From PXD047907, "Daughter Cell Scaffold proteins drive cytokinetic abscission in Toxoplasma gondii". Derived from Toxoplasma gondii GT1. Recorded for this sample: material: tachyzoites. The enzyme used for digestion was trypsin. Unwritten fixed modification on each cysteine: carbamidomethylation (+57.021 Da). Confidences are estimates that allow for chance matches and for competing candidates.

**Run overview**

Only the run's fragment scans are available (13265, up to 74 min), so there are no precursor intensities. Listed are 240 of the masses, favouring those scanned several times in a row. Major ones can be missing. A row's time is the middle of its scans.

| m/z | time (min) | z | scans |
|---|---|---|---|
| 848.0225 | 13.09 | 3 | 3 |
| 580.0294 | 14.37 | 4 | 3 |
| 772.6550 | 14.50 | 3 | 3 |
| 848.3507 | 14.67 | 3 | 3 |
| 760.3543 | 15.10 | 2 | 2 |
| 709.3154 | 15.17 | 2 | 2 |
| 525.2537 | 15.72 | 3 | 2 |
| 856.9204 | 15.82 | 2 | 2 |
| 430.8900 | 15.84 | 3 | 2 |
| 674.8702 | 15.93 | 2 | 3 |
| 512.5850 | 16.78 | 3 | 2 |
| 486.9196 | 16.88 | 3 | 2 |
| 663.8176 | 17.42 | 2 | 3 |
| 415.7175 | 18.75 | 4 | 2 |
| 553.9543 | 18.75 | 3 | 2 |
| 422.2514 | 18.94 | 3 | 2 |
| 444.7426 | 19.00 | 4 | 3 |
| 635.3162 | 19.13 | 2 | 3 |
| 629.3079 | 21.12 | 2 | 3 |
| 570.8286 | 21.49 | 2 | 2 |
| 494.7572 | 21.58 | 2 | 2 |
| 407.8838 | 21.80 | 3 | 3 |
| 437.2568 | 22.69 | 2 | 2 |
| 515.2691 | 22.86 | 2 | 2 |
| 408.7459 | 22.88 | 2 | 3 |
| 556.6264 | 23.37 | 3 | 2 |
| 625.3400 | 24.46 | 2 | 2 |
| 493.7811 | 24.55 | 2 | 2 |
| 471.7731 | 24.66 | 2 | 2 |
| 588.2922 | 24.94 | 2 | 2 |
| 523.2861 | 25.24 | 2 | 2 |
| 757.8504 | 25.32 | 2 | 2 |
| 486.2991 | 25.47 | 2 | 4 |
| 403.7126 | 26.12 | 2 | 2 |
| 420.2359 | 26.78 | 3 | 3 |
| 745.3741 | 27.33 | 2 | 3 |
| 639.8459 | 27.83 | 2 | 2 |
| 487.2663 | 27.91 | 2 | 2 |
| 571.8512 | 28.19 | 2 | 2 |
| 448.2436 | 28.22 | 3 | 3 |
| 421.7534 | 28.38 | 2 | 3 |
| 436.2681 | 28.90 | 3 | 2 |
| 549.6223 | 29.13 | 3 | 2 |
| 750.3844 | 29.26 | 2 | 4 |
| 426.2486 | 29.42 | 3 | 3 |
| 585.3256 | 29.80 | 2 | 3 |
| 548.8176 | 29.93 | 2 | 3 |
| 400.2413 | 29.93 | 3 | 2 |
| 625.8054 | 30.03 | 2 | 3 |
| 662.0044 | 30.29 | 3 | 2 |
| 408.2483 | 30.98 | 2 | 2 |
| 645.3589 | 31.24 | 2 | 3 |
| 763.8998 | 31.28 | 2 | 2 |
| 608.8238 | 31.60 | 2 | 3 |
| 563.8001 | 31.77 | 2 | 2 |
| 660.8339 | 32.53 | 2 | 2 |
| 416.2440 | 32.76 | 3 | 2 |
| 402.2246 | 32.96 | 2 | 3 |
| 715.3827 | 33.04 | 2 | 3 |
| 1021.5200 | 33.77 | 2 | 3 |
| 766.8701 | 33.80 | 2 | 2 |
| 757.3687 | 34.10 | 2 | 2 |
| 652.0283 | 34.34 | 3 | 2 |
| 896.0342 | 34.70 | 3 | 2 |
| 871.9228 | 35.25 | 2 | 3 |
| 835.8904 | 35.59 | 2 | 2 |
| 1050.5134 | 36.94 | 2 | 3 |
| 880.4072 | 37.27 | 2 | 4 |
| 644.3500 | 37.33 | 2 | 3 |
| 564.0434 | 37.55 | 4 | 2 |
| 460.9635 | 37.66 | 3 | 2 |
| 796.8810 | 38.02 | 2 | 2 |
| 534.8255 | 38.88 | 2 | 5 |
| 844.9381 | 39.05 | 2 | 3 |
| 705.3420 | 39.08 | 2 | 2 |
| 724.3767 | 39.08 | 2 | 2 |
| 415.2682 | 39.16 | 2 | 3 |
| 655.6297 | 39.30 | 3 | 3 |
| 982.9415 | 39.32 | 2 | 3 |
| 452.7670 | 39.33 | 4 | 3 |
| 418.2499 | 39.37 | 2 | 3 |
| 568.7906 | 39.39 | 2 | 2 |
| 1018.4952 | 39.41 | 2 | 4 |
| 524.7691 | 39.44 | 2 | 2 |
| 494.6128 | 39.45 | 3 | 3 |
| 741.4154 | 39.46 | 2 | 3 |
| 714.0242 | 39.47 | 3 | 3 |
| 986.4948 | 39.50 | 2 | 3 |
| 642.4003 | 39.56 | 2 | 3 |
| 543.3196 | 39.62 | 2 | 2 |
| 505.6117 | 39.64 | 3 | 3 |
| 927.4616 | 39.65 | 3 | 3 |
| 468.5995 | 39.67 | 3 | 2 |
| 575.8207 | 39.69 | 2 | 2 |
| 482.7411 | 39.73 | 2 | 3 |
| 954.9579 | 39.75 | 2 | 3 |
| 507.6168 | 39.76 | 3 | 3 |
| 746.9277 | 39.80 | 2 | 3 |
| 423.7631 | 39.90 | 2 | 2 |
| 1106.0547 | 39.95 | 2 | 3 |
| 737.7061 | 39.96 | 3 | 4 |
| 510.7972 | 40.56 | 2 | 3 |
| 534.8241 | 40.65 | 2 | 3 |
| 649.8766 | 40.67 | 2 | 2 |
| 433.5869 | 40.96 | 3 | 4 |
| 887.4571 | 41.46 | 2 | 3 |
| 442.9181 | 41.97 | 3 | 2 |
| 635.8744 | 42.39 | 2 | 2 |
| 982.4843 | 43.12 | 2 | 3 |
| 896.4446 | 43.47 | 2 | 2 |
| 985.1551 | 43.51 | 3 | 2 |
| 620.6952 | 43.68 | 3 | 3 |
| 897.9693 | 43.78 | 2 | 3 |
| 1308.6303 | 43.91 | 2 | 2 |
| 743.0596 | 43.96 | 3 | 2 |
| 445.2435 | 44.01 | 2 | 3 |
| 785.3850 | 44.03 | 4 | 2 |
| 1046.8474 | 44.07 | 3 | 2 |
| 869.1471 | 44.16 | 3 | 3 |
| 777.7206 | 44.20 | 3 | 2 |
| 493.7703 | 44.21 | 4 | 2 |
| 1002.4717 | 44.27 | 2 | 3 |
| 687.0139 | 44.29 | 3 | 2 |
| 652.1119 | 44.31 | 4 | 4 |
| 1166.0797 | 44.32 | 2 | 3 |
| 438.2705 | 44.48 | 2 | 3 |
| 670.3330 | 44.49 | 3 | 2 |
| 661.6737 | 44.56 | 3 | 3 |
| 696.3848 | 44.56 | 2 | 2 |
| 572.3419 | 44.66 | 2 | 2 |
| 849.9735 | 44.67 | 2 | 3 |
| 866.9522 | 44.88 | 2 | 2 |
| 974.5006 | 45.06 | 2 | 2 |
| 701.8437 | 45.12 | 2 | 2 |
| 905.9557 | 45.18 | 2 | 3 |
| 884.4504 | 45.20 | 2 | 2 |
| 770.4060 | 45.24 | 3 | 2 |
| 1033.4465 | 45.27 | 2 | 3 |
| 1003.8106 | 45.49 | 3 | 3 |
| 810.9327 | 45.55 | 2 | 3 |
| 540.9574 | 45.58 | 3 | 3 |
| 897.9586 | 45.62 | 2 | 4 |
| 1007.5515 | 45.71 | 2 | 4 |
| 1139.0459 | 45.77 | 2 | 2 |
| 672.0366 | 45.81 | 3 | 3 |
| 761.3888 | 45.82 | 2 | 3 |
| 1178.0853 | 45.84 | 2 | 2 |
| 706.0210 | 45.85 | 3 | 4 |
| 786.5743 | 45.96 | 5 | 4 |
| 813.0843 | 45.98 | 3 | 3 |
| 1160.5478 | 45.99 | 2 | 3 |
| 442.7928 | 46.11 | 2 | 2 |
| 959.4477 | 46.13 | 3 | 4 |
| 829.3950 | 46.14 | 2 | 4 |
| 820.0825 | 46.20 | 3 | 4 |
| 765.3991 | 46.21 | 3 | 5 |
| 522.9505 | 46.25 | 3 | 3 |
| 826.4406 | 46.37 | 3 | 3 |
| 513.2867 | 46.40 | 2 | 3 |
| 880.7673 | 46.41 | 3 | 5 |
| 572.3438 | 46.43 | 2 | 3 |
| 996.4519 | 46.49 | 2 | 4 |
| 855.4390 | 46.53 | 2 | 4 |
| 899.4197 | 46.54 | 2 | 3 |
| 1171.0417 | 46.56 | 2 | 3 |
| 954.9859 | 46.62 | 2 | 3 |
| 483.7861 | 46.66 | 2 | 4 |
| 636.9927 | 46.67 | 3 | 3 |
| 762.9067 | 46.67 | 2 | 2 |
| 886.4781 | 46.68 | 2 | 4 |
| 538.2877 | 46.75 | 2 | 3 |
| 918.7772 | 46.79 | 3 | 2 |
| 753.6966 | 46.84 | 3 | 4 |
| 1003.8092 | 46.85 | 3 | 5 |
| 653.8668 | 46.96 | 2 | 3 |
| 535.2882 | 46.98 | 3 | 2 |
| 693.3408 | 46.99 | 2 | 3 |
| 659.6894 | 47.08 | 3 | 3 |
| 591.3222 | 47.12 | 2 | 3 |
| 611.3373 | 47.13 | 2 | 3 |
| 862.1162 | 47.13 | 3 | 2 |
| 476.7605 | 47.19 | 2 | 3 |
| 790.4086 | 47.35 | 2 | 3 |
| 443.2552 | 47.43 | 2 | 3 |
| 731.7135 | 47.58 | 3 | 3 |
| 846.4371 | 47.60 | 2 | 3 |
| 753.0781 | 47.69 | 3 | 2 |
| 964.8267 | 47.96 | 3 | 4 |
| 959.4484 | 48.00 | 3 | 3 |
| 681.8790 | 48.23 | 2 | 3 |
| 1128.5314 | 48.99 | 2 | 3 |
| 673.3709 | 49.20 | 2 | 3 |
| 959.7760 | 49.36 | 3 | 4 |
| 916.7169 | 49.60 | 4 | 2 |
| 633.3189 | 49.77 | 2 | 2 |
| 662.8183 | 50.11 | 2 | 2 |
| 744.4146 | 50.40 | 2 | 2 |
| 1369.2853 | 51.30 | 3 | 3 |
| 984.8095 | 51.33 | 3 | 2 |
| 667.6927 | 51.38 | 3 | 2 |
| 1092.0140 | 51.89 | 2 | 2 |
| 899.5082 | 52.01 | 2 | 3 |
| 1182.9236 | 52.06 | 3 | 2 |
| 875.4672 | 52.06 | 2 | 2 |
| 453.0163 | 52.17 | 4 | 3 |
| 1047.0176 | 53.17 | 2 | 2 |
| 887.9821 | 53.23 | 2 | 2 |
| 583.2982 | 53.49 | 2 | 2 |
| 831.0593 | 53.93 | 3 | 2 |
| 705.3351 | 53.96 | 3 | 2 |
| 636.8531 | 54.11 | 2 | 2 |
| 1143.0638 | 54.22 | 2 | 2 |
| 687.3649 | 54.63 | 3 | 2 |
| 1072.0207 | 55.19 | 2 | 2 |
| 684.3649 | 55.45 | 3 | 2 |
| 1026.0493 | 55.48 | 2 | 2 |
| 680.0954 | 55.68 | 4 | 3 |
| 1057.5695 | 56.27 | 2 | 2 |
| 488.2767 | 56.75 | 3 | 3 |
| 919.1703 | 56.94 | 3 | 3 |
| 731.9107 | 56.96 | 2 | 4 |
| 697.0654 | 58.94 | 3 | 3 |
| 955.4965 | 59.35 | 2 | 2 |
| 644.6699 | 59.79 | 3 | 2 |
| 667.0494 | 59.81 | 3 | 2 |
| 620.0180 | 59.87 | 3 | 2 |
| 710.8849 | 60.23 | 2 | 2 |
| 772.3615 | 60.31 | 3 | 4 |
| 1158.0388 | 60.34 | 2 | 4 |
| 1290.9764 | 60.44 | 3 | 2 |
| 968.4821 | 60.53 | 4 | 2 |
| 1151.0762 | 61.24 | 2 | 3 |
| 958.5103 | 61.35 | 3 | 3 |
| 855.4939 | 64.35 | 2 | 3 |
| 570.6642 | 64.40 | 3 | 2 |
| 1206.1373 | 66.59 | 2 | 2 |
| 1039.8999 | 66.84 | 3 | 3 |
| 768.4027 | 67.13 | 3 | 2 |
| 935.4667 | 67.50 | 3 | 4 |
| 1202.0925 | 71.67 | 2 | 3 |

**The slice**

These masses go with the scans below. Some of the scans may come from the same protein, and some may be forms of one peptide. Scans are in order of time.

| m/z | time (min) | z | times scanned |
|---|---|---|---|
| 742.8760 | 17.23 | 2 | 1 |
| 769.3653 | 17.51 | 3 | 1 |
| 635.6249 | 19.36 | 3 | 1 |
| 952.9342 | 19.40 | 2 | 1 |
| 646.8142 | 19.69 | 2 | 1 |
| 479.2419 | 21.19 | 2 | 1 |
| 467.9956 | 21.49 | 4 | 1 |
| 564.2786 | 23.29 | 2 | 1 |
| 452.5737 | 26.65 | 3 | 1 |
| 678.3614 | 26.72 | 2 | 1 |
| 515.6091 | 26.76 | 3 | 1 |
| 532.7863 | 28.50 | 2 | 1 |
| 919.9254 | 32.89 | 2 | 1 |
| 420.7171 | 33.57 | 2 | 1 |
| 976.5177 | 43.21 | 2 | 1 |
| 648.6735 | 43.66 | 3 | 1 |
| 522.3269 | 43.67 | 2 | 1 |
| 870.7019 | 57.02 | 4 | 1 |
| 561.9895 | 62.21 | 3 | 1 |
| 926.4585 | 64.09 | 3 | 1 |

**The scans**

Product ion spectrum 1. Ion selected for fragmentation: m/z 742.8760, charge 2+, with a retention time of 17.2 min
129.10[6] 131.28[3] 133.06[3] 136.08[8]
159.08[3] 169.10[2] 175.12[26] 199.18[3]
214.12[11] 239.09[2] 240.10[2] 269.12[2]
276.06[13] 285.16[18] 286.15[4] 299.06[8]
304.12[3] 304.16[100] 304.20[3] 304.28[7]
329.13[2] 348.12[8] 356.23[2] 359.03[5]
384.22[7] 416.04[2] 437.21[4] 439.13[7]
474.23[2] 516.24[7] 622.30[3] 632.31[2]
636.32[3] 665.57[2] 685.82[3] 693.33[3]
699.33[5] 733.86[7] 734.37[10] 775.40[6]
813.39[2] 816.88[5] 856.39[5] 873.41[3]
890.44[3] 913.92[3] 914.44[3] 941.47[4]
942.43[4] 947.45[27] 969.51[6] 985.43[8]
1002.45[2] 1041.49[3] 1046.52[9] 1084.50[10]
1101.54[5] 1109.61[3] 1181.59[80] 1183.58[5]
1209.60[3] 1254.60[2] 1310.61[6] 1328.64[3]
Fragment annotation: 175.12 y1 | 304.16 y2 | 516.24 y4 | 873.41 y7 | 437.21 y7^2 | 1002.45 y8 | 1101.54 y9 | 636.32 y11^2 | 693.33 y12^2 | 214.12 b2 | 285.16 b3 | 384.22 b4 | 969.51 b9 | 1181.59 b11 | 1310.61 b12 | 286.15 y2-H2O | 856.39 y7-NH3 | 985.43 y8-NH3 | 1084.50 y9-NH3 | 1183.58 y10-NH3 | 1254.60 y11-NH3 | 356.23 a4 | 733.86 p-H2O^2 | 734.37 p-NH3^2
Top hit: VNAVVESNRPDER
ID confidence: very high
Other contenders: -

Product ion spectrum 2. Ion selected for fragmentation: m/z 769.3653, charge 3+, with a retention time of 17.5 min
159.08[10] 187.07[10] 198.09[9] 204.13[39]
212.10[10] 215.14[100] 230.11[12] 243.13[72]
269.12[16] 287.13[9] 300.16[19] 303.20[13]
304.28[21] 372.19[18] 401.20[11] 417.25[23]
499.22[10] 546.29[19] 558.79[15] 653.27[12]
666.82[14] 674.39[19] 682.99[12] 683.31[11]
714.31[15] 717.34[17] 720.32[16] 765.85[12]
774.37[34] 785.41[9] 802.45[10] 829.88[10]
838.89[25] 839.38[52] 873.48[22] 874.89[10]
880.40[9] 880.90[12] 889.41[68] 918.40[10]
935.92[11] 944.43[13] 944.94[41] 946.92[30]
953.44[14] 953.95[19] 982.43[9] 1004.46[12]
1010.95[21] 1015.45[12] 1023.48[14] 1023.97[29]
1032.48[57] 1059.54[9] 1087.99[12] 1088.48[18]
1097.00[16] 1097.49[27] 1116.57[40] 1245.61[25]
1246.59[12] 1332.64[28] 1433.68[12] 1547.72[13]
Fragment annotation: 204.13 y2 | 303.20 y3 | 417.25 y4 | 546.29 y5 | 674.39 y6 | 802.45 y7 | 873.48 y8 | 1059.54 y10 | 1116.57 y11 | 558.79 y11^2 | 1245.61 y12 | 1332.64 y13 | 666.82 y13^2 | 1433.68 y14 | 717.34 y14^2 | 1547.72 y15 | 774.37 y15^2 | 838.89 y16^2 | 889.41 y17^2 | 953.44 y18^2 | 1032.48 y20^2 | 1097.00 y21^2 | 243.13 b2 | 300.16 b3 | 401.20 b4 | 880.90 b17^2 | 785.41 y7-NH3 | 765.85 y15-NH3^2 | 829.88 y16-H2O^2 | 880.40 y17-H2O^2 | 944.43 y18-H2O^2 | 944.94 y18-NH3^2 | 1023.48 y20-H2O^2 | 1023.97 y20-NH3^2 | 1087.99 y21-H2O^2 | 1088.48 y21-NH3^2 | 215.14 a2 | 159.08 int(GT) | 187.07 int(EG) | 212.10 int(TQ-H2O) | 230.11 int(TQ) | 269.12 int(GTQ-H2O) | 287.13 int(GTQ) | 372.19 int(KEN) | 953.95 y18^2 isotope
Top hit: IEGTQTENTSEGGEAQKENVGK
ID confidence: very high
Other contenders: -

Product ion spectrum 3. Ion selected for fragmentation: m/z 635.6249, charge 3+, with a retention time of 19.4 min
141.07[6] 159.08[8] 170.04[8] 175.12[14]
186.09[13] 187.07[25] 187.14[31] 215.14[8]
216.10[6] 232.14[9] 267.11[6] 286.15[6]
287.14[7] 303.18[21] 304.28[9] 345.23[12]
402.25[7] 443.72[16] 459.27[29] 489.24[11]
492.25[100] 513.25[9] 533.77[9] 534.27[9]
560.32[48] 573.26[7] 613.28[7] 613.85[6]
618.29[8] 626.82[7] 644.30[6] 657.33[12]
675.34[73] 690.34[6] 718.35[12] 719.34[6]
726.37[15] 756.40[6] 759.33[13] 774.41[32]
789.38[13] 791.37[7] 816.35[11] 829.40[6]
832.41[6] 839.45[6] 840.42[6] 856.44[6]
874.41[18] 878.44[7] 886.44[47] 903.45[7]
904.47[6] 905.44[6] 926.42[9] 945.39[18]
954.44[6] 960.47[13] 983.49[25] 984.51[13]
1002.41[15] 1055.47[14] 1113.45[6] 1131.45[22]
Fragment annotation: 175.12 y1 | 232.14 y2 | 303.18 y3 | 402.25 y4 | 459.27 y5 | 560.32 y6 | 675.34 y7 | 774.41 y8 | 903.45 y9 | 960.47 y10 | 573.26 b5 | 287.14 b5^2 | 644.30 b6 | 759.33 b7 | 816.35 b8 | 945.39 b9 | 1002.41 b10 | 1131.45 b11 | 286.15 y3-NH3 | 657.33 y7-H2O | 756.40 y8-H2O | 1113.45 b11-H2O | 141.07 int(TG-H2O) | 159.08 int(TG) | 187.07 int(DA) | 216.10 int(QS)
Top hit: KQSNDADGEGEVDTGVAGR
ID confidence: very high
Other contenders: -
Apparently also in the isolation window: ANTPPAGGSGDLGR, 2+, precursor 635.31. Ions: 186.09 b2 | 345.23 y3 | 789.38 y9 | 886.44 y10 | 983.49 y11

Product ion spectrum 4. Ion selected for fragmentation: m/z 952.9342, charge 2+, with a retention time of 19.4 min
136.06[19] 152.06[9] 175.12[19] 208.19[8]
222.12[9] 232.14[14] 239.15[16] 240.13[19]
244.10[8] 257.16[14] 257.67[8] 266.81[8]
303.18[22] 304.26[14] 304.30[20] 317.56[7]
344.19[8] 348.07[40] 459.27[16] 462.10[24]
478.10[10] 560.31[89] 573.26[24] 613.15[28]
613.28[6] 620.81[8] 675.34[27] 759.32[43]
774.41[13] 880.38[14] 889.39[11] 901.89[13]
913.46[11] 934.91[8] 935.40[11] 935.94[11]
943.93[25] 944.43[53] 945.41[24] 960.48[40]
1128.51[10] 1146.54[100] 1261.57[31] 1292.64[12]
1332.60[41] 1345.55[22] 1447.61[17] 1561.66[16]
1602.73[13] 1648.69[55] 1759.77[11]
The same neutral mass as scan 3, at another charge and at about the same time. Recurring here: scan 3's y1, y2, y3, y5, y6, y7, y8 and y10.
Fragment annotation: 175.12 y1 | 232.14 y2 | 303.18 y3 | 459.27 y5 | 560.31 y6 | 675.34 y7 | 774.41 y8 | 960.48 y10 | 1146.54 y12 | 1261.57 y13 | 1332.60 y14 | 1447.61 y15 | 1561.66 y16 | 1648.69 y17 | 257.16 b2 | 344.19 b3 | 573.26 b5 | 759.32 b7 | 1345.55 b13 | 880.38 y18-NH3^2 | 239.15 b2-H2O | 240.13 b2-NH3 | 943.93 p-H2O^2 | 944.43 p-NH3^2
Top hit: KQSNDADGEGEVDTGVAGR
ID confidence: very high
Other contenders: -

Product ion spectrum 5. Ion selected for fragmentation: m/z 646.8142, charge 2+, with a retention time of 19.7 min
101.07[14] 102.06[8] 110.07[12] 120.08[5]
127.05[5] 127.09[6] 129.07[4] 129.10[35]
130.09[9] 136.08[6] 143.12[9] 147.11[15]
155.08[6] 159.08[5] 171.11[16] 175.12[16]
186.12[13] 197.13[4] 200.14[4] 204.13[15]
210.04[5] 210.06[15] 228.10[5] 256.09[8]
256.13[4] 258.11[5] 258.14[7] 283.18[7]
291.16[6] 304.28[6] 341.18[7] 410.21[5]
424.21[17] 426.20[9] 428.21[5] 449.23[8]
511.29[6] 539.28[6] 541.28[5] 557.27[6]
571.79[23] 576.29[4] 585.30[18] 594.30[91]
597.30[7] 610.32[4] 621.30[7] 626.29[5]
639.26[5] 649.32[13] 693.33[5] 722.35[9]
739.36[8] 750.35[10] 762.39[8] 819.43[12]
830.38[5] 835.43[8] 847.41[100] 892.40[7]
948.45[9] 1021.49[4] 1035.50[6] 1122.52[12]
Fragment annotation: 175.12 y1 | 693.33 y6 | 750.35 y7 | 847.41 y8 | 424.21 y8^2 | 948.45 y9 | 1035.50 y10 | 1122.52 y11 | 171.11 b2 | 258.14 b3 | 830.38 y8-NH3 | 428.21 b5-H2O | 143.12 a2 | 256.13 int(TPG)
Top hit: VASSTPGASCSLR
ID confidence: very high
Other contenders: -

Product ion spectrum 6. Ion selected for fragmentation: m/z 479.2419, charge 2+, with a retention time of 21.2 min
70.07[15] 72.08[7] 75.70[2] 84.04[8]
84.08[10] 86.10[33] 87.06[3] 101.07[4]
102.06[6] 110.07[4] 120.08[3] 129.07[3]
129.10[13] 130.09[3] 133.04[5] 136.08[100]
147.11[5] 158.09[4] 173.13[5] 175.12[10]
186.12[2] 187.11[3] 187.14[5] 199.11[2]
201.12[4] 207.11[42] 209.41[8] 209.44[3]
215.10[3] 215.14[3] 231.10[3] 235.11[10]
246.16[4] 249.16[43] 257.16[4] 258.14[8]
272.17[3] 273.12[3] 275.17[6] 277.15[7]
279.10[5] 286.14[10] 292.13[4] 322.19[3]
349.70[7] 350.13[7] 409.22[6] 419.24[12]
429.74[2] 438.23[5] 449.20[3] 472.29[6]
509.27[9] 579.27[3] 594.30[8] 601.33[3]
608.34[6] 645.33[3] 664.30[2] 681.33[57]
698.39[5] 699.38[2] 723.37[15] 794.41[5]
Fragment annotation: 147.11 y1 | 275.17 y2 | 438.23 y3 | 509.27 y4 | 608.34 y5 | 723.37 y6 | 235.11 b2 | 350.13 b3 | 449.20 b4 | 129.10 y1-H2O | 130.09 y1-NH3 | 257.16 y2-H2O | 258.14 y2-NH3 | 207.11 a2 | 286.14 int(DVA) | 72.08 immonium V | 84.04 immonium Q-NH3 | 84.08 immonium K-NH3 | 101.07 immonium Q | 136.08 immonium Y
Top hit: AYDVAYQK
ID confidence: high
Other contenders: -

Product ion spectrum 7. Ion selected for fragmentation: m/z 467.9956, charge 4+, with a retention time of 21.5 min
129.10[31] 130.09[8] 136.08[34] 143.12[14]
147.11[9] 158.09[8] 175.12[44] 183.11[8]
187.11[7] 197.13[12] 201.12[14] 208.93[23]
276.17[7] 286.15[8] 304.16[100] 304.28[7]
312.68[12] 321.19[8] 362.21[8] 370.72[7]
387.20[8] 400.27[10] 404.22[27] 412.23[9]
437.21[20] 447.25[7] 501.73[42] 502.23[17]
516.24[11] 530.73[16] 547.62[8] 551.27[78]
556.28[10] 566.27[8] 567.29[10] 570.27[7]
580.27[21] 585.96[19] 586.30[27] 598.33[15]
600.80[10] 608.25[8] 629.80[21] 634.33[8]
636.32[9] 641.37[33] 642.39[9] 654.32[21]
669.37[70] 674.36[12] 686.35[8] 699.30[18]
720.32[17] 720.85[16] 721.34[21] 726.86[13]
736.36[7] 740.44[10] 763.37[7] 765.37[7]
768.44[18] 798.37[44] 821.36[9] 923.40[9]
Relative to scan 1, the neutral mass is about 384.22 Da heavier. Shared peaks include scan 1's y1, y2, y4, y7^2 and y11^2. Shifted by that mass: that scan's b2 to 598.33 (b5 here), b3 to 669.37 (b6 here), b4 to 768.44 (b7 here).
Fragment annotation: 175.12 y1 | 304.16 y2 | 516.24 y4 | 437.21 y7^2 | 501.73 y8^2 | 551.27 y9^2 | 600.80 y10^2 | 636.32 y11^2 | 547.62 y14^3 | 585.96 y15^3 | 598.33 b5 | 669.37 b6 | 768.44 b7 | 158.09 y1-NH3 | 286.15 y2-H2O | 201.12 a2 | 641.37 a6 | 740.44 a7 | 586.30 y15^3 isotope
Top hit: IDRVNAVVESNRPDER
ID confidence: very high
Other contenders: -

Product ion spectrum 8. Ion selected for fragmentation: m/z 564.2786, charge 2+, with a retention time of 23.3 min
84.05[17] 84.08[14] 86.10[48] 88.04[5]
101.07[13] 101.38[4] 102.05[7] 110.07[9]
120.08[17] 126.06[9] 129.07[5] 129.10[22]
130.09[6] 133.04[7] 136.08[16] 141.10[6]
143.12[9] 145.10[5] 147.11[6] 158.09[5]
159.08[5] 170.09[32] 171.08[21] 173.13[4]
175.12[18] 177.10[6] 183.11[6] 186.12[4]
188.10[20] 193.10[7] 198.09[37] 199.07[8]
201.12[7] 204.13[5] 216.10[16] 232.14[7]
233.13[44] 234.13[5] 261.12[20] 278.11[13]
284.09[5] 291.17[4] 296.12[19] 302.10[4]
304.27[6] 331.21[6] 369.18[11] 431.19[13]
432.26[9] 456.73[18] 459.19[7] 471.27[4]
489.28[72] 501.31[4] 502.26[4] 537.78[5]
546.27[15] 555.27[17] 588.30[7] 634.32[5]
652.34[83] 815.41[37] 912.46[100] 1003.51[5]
Fragment annotation: 175.12 y1 | 232.14 y2 | 331.21 y3 | 432.26 y4 | 489.28 y5 | 652.34 y6 | 815.41 y7 | 912.46 y8 | 456.73 y8^2 | 216.10 b2 | 158.09 y1-NH3 | 471.27 y5-H2O | 198.09 b2-H2O | 199.07 b2-NH3 | 296.12 b3-NH3 | 459.19 b4-NH3 | 101.07 a1 | 188.10 a2 | 555.27 p-H2O^2 | 159.08 int(GT) | 173.13 int(TV-CO) | 183.11 int(TV-H2O) | 201.12 int(TV) | 233.13 int(PY-CO) | 261.12 int(PY) | 84.05 immonium Q-NH3 | 136.08 immonium Y
Top hit: QSPYYGTVGR
ID confidence: very high
Other contenders: -

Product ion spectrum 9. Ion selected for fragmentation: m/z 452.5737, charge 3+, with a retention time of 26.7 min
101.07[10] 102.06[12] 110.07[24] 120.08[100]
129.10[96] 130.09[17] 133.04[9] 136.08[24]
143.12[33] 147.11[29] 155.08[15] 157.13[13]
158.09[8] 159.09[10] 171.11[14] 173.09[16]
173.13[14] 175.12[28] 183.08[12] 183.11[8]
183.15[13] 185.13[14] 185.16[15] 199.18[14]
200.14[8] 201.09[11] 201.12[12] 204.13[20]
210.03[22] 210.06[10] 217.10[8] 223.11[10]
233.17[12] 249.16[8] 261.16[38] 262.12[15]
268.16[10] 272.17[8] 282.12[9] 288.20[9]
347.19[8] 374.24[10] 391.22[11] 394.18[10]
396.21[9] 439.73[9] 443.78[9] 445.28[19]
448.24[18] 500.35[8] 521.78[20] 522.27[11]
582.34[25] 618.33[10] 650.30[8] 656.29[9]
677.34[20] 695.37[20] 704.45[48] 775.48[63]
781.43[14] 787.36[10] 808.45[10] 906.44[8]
Fragment annotation: 147.11 y1 | 204.13 y2 | 261.16 y3 | 374.24 y4 | 445.28 y5 | 582.34 y6 | 781.43 y8 | 391.22 y8^2 | 448.24 y9^2 | 521.78 y10^2 | 201.09 b2 | 129.10 y1-H2O | 130.09 y1-NH3 | 347.19 y7-NH3^2 | 439.73 y9-NH3^2 | 183.08 b2-H2O | 102.06 a1 | 173.09 a2 | 101.07 immonium Q | 110.07 immonium H | 120.08 immonium F
Top hit: EAIFNAQHAIGGK
ID confidence: very high
Other contenders: -

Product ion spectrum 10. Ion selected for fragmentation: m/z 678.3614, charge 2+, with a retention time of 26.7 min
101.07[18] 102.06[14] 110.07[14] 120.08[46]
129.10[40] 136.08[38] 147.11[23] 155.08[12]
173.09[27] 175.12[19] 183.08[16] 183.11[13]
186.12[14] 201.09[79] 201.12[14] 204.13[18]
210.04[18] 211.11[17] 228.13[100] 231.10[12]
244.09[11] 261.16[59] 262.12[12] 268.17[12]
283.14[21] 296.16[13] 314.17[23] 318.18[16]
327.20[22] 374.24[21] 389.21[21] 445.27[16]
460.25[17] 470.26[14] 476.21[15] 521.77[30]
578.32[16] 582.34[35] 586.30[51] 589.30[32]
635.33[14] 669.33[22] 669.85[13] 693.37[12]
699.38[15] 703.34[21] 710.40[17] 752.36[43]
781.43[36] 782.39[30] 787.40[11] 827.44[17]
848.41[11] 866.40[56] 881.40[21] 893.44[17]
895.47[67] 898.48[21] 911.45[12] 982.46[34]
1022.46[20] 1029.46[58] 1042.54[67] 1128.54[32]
Same neutral mass as scan 9, at another charge and at about the same time. The peaks in common include scan 9's y1, y2, y3, y4, y5, y6, y8 and y10^2.
Fragment annotation: 147.11 y1 | 204.13 y2 | 261.16 y3 | 374.24 y4 | 445.27 y5 | 582.34 y6 | 710.40 y7 | 781.43 y8 | 895.47 y9 | 1042.54 y10 | 521.77 y10^2 | 578.32 y11^2 | 201.09 b2 | 314.17 b3 | 911.45 b8 | 982.46 b9 | 129.10 y1-H2O | 186.12 y2-H2O | 693.37 y7-NH3 | 183.08 b2-H2O | 296.16 b3-H2O | 893.44 b8-H2O | 102.06 a1 | 173.09 a2 | 669.85 p-NH3^2 | 228.13 int(IGG) | 262.12 int(FN) | 101.07 immonium Q | 110.07 immonium H | 120.08 immonium F
Top hit: EAIFNAQHAIGGK
ID confidence: very high
Other contenders: -

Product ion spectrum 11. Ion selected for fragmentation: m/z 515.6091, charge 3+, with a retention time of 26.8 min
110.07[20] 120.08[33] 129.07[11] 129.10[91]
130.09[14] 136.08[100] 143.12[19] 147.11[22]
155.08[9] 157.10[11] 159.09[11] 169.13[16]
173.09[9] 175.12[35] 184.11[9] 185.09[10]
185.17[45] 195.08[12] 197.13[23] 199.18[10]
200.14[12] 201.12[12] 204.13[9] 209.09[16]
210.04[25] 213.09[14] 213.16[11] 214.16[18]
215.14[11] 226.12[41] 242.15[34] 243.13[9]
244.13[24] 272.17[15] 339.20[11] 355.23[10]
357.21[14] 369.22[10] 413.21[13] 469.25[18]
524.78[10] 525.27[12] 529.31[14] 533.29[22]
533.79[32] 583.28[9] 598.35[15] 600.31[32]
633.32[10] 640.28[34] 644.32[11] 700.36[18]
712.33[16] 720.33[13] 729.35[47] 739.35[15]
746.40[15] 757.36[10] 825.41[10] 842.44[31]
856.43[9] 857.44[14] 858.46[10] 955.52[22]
Fragment annotation: none made
Top hit: no peptide assigned

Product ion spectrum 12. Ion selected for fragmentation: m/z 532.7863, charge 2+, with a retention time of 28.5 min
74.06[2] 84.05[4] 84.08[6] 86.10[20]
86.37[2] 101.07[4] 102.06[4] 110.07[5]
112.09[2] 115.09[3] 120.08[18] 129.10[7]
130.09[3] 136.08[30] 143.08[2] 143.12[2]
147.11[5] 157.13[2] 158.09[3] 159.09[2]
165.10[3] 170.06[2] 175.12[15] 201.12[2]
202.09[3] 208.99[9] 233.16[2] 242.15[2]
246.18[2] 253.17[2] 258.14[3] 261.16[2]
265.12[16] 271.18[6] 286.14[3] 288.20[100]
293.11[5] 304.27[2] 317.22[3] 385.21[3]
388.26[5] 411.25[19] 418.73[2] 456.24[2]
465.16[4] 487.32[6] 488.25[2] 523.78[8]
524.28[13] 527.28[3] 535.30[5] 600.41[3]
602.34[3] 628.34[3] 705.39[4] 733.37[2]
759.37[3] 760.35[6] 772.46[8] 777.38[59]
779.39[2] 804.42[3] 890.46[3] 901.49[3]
Fragment annotation: none made
Top hit: no confident match

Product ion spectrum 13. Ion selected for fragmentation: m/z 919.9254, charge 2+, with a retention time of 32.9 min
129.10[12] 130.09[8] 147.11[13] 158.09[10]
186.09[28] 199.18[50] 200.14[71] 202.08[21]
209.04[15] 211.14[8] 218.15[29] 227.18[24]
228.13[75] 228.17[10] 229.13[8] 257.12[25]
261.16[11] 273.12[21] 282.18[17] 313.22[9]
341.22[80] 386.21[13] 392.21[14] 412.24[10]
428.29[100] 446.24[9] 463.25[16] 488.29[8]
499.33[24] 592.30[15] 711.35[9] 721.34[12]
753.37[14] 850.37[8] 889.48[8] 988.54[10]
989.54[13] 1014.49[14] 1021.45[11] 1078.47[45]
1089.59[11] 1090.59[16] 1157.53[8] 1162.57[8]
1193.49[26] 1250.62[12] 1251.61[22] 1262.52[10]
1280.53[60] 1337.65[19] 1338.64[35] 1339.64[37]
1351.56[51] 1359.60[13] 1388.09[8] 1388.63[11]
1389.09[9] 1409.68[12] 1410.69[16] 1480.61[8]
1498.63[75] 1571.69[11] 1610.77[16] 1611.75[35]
Fragment annotation: 147.11 y1 | 218.15 y2 | 392.21 y4 | 463.25 y5 | 592.30 y6 | 721.34 y7 | 850.37 y8 | 1021.45 y10 | 1078.47 y11 | 1193.49 y12 | 1280.53 y13 | 1351.56 y14 | 1498.63 y15 | 228.13 b2 | 341.22 b3 | 488.29 b4 | 129.10 y1-H2O | 130.09 y1-NH3 | 1262.52 y13-H2O | 1480.61 y15-H2O | 200.14 a2 | 313.22 a3 | 199.18 int(LI-CO) | 227.18 int(LI) | 261.16 int(IF)
Top hit: NLIFASDGGNEEEASSAK
ID confidence: very high
Other contenders: -

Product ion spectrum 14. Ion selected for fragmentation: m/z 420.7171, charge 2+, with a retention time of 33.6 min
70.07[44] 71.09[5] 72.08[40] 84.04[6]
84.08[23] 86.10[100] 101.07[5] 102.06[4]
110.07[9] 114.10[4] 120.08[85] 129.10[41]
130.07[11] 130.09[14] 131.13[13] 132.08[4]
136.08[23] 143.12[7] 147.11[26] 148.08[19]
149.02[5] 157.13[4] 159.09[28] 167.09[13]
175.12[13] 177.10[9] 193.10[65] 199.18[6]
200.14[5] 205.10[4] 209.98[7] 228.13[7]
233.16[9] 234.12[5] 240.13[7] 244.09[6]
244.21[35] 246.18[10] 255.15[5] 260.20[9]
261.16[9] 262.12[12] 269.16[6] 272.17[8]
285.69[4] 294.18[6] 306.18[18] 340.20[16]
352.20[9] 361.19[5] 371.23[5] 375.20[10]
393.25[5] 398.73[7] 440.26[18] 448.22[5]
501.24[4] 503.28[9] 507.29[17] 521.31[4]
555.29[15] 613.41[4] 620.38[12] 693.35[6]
Fragment annotation: 147.11 y1 | 260.20 y2 | 521.31 y4 | 261.16 y4^2 | 693.35 y6 | 205.10 b2 | 129.10 y1-H2O | 130.09 y1-NH3 | 177.10 a2 | 375.20 int(FNL) | 84.08 immonium K-NH3 | 86.10 immonium L/I | 120.08 immonium F
Top hit: FGDFNLK
ID confidence: high
Other contenders: -

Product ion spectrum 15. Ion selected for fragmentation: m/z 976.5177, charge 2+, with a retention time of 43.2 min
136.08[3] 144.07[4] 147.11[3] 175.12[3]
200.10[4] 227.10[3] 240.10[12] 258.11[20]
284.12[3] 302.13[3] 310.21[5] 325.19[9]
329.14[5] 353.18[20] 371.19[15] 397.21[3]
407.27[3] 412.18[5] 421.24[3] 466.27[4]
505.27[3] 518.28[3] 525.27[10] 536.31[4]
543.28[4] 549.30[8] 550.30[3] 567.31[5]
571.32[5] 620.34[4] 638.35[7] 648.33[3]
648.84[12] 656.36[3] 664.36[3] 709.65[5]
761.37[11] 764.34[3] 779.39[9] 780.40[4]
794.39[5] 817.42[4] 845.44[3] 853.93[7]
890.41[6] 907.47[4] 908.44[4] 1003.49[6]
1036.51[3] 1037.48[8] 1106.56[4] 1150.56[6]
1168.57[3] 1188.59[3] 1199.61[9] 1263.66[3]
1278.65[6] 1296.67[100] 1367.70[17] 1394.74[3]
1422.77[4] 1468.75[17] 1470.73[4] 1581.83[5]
Fragment annotation: 147.11 y1 | 518.28 y4 | 761.37 y7 | 890.41 y8 | 1003.49 y9 | 1199.61 y11 | 1296.67 y12 | 648.84 y12^2 | 1367.70 y13 | 1468.75 y14 | 1581.83 y15 | 258.11 b2 | 371.19 b3 | 656.36 b6 | 1278.65 y12-H2O | 240.10 b2-H2O | 353.18 b3-H2O | 466.27 b4-H2O | 567.31 b5-H2O | 638.35 b6-H2O | 310.21 int(PVL) | 407.27 int(PPVL) | 536.31 int(PPVLE)
Top hit: EQLLTAPPVLEGADEELK
ID confidence: very high
Other contenders: -

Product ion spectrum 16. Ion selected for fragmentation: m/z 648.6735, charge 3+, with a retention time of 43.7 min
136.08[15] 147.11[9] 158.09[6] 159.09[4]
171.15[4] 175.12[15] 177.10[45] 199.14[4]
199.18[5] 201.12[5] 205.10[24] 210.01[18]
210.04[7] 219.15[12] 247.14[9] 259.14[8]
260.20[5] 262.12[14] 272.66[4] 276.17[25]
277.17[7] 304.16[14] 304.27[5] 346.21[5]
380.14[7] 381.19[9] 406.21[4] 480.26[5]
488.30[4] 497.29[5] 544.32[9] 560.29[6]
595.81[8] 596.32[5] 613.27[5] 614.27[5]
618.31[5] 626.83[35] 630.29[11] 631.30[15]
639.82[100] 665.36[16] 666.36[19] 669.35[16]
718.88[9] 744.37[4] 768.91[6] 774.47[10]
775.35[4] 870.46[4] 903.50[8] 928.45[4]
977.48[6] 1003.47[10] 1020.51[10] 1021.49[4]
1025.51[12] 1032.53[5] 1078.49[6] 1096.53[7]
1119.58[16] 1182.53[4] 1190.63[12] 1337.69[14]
Fragment annotation: 147.11 y1 | 260.20 y2 | 488.30 y4 | 774.47 y7 | 903.50 y8 | 1032.53 y9 | 1119.58 y10 | 560.29 y10^2 | 1190.63 y11 | 595.81 y11^2 | 1337.69 y12 | 669.35 y12^2 | 718.88 y13^2 | 870.46 y16^2 | 205.10 b2 | 262.12 b3 | 177.10 a2 | 304.16 int(GFV) | 346.21 int(FVV)
Top hit: GFGFVVFASEESAKEVLK
ID confidence: very high
Other contenders: -

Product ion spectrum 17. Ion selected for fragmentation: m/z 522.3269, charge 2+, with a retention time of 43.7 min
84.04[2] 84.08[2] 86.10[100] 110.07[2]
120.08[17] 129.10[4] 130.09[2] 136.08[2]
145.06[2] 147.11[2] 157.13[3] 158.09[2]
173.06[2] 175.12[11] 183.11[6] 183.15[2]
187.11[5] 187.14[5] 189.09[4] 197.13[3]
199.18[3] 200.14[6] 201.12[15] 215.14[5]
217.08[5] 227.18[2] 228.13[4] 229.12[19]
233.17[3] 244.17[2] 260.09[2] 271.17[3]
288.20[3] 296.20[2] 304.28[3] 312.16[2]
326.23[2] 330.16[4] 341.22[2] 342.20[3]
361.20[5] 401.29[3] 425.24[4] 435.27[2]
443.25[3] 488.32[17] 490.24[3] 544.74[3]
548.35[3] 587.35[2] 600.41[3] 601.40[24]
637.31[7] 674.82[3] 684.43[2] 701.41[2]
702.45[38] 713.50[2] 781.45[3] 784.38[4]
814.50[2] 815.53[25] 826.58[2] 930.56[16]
Fragment annotation: 175.12 y1 | 288.20 y2 | 401.29 y3 | 488.32 y4 | 601.40 y5 | 702.45 y6 | 815.53 y7 | 930.56 y8 | 229.12 b2 | 342.20 b3 | 443.25 b4 | 158.09 y1-NH3 | 271.17 y2-NH3 | 684.43 y6-H2O | 425.24 b4-H2O | 201.12 a2 | 187.14 int(IT-CO) | 197.13 int(IT-H2O) | 199.18 int(LI-CO) | 215.14 int(IT) | 227.18 int(LI) | 312.16 int(DIT-H2O) | 330.16 int(DIT) | 86.10 immonium L/I
Top hit: IDITLSLIR
ID confidence: very high
Other contenders: -

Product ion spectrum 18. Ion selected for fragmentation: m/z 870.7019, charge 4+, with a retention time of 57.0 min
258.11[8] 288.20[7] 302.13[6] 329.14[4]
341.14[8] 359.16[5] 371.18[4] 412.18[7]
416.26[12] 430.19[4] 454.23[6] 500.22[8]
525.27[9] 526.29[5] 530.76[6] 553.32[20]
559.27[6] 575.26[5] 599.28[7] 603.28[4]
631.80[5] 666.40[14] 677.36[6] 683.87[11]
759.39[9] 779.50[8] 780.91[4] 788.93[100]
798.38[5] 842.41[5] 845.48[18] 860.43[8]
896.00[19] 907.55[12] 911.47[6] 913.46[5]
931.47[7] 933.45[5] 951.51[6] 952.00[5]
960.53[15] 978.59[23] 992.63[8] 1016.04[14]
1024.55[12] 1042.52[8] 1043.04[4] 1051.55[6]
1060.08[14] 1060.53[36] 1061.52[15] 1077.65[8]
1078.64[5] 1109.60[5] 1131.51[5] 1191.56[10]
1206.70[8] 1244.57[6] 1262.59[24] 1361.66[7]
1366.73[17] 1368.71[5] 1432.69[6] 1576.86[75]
Fragment annotation: 288.20 y2 | 416.26 y3 | 553.32 y4 | 666.40 y5 | 779.50 y6 | 907.55 y7 | 978.59 y8 | 1077.65 y9 | 1206.70 y10 | 1366.73 y11 | 683.87 y11^2 | 1576.86 y13 | 788.93 y13^2 | 526.29 y13^3 | 845.48 y14^2 | 896.00 y15^2 | 960.53 y16^2 | 1024.55 y17^2 | 1109.60 y19^2 | 559.27 b5 | 759.39 b7 | 860.43 b8 | 931.47 b9 | 530.76 b10^2 | 1191.56 b11 | 1262.59 b12 | 631.80 b12^2 | 1361.66 b13 | 1432.69 b14 | 951.51 y16-H2O^2 | 952.00 y16-NH3^2 | 1016.04 y17-NH3^2 | 1051.55 y18-NH3^2 | 913.46 b9-H2O | 1042.52 b10-H2O | 1244.57 b12-H2O | 258.11 int(QE) | 302.13 int(TAE) | 329.14 int(AQE) | 341.14 int(QET-H2O) | 359.16 int(QET) | 371.18 int(PIC) | 430.19 int(AQET) | 500.22 int(PICE) | 599.28 int(PICEV)
Top hit: AKETESITAEMAVAQETIPICEVAQLLHQLR
ID confidence: very high
Other contenders: -

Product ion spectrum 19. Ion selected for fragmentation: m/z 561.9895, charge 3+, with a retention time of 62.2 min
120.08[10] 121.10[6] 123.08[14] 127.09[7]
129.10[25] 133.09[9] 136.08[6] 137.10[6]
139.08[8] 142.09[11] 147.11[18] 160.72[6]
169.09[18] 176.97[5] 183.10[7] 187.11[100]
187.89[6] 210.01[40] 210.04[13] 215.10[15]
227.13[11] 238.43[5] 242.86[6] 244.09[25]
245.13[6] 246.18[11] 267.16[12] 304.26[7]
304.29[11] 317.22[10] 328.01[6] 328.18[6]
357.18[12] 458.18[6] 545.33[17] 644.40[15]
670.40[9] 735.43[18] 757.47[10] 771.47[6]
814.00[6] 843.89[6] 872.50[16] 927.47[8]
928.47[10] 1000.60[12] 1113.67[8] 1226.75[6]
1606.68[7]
Fragment annotation: 147.11 y1 | 246.18 y2 | 317.22 y3 | 545.33 y5 | 644.40 y6 | 757.47 y7 | 872.50 y8 | 1000.60 y9 | 1113.67 y10 | 1226.75 y11 | 735.43 y13^2 | 215.10 b2 | 458.18 b4 | 927.47 b8 | 129.10 y1-H2O | 187.11 a2 | 244.09 int(DQ) | 328.18 int(DLV) | 357.18 int(DQI) | 928.47 b8 isotope
Top hit: DVDQIIKDLVEVAVK
ID confidence: very high
Other contenders: -

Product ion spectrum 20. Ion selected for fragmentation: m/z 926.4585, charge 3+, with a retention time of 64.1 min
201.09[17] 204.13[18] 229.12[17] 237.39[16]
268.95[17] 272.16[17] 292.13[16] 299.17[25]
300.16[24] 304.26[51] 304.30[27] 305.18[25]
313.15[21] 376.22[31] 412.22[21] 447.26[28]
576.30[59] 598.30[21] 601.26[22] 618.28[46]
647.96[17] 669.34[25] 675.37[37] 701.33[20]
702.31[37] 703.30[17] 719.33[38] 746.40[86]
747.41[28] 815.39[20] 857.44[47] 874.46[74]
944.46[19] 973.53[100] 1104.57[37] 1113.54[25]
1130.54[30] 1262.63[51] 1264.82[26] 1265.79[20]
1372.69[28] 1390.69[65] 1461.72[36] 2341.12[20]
Fragment annotation: 204.13 y2 | 305.18 y3 | 376.22 y4 | 447.26 y5 | 576.30 y6 | 675.37 y7 | 746.40 y8 | 874.46 y9 | 973.53 y10 | 1104.57 y11 | 1262.63 y13 | 1390.69 y15 | 1461.72 y16 | 300.16 b3 | 618.28 b6 | 719.33 b7 | 1130.54 b11 | 857.44 y9-NH3 | 1372.69 y15-H2O | 815.39 y17-H2O^2 | 601.26 b6-NH3 | 701.33 b7-H2O | 702.31 b7-NH3 | 1113.54 b11-NH3 | 272.16 a3 | 201.09 int(EA) | 229.12 int(VE) | 299.17 int(VQA) | 313.15 int(PSQ) | 412.22 int(PSQV) | 598.30 int(PSQVW) | 669.34 int(PSQVWA)
Top hit: DALGNFTPSQVWAGAGTMVQAVEAATGK
ID confidence: very high
Other contenders: -

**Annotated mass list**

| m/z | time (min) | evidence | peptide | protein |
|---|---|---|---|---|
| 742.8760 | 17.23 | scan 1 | VNAVVESNRPDER | Putative 26s proteasome regulatory complex subunit (S7URU8) |
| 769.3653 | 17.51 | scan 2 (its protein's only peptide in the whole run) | IEGTQTENTSEGGEAQKENVGK | Uncharacterized protein (S7UZX7) (rests on one peptide) |
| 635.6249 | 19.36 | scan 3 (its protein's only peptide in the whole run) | KQSNDADGEGEVDTGVAGR | Transmembrane protein (A0A125YNW9) (rests on one peptide) |
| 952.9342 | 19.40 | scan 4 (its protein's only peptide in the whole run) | KQSNDADGEGEVDTGVAGR | Transmembrane protein (A0A125YNW9) (rests on one peptide) |
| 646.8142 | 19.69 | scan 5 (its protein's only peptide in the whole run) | VASSTPGASCSLR | POPLD (NUC188) domain-containing protein (S7VVP9) (rests on one peptide) |
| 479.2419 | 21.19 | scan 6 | AYDVAYQK | Putative 26s proteasome regulatory complex subunit (S7URU8) |
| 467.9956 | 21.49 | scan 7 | IDRVNAVVESNRPDER | Putative 26s proteasome regulatory complex subunit (S7URU8) |
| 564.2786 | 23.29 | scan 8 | QSPYYGTVGR | RNA recognition motif-containing protein (A0A125YR61) |
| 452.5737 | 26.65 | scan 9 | EAIFNAQHAIGGK | RNA recognition motif-containing protein (A0A125YR61) |
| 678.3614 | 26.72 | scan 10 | EAIFNAQHAIGGK | RNA recognition motif-containing protein (A0A125YR61) |
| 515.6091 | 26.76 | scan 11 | unknown | - |
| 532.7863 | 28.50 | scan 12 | unknown | - |
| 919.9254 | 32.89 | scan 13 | NLIFASDGGNEEEASSAK | Uncharacterized protein (A0A125YI64) |
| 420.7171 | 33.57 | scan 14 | FGDFNLK | Uncharacterized protein (A0A125YI64) |
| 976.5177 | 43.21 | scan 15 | EQLLTAPPVLEGADEELK | Putative 26s proteasome regulatory complex subunit (S7URU8) |
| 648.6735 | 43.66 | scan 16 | GFGFVVFASEESAKEVLK | RNA recognition motif-containing protein (A0A125YR61) |
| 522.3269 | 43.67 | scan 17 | IDITLSLIR | Putative 26s proteasome regulatory complex subunit (S7URU8) |
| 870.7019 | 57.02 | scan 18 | AKETESITAEMAVAQETIPICEVAQLLHQLR | Putative 26s proteasome regulatory complex subunit (S7URU8) |
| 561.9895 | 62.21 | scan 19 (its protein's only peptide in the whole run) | DVDQIIKDLVEVAVK | Putative ATP-dependent hsl protease ATP-binding subunit hslU (S7UQ62) (rests on one peptide) |
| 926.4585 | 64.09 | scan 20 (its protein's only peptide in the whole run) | DALGNFTPSQVWAGAGTMVQAVEAATGK | HAD hydrolase, family IIA protein (S7VS14) (rests on one peptide) |

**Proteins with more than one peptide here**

- Scans 1, 6, 7, 15, 17 and 18: 6 peptides of Putative 26s proteasome regulatory complex subunit (TGGT1_238180, S7URU8). These scans cover residues 26-56, 153-160, 168-176, 268-285 and 375-390 of its 417 residues.
- Scans 8, 9, 10 and 16: 3 peptides of RNA recognition motif-containing protein (TGGT1_265530, A0A125YR61). These scans cover residues 164-176, 235-252 and 475-484 of its 492 residues.
- Scans 13 and 14: 2 peptides of Uncharacterized protein (TGGT1_232550, A0A125YI64). These scans cover residues 72-89 and 172-178 of its 227 residues.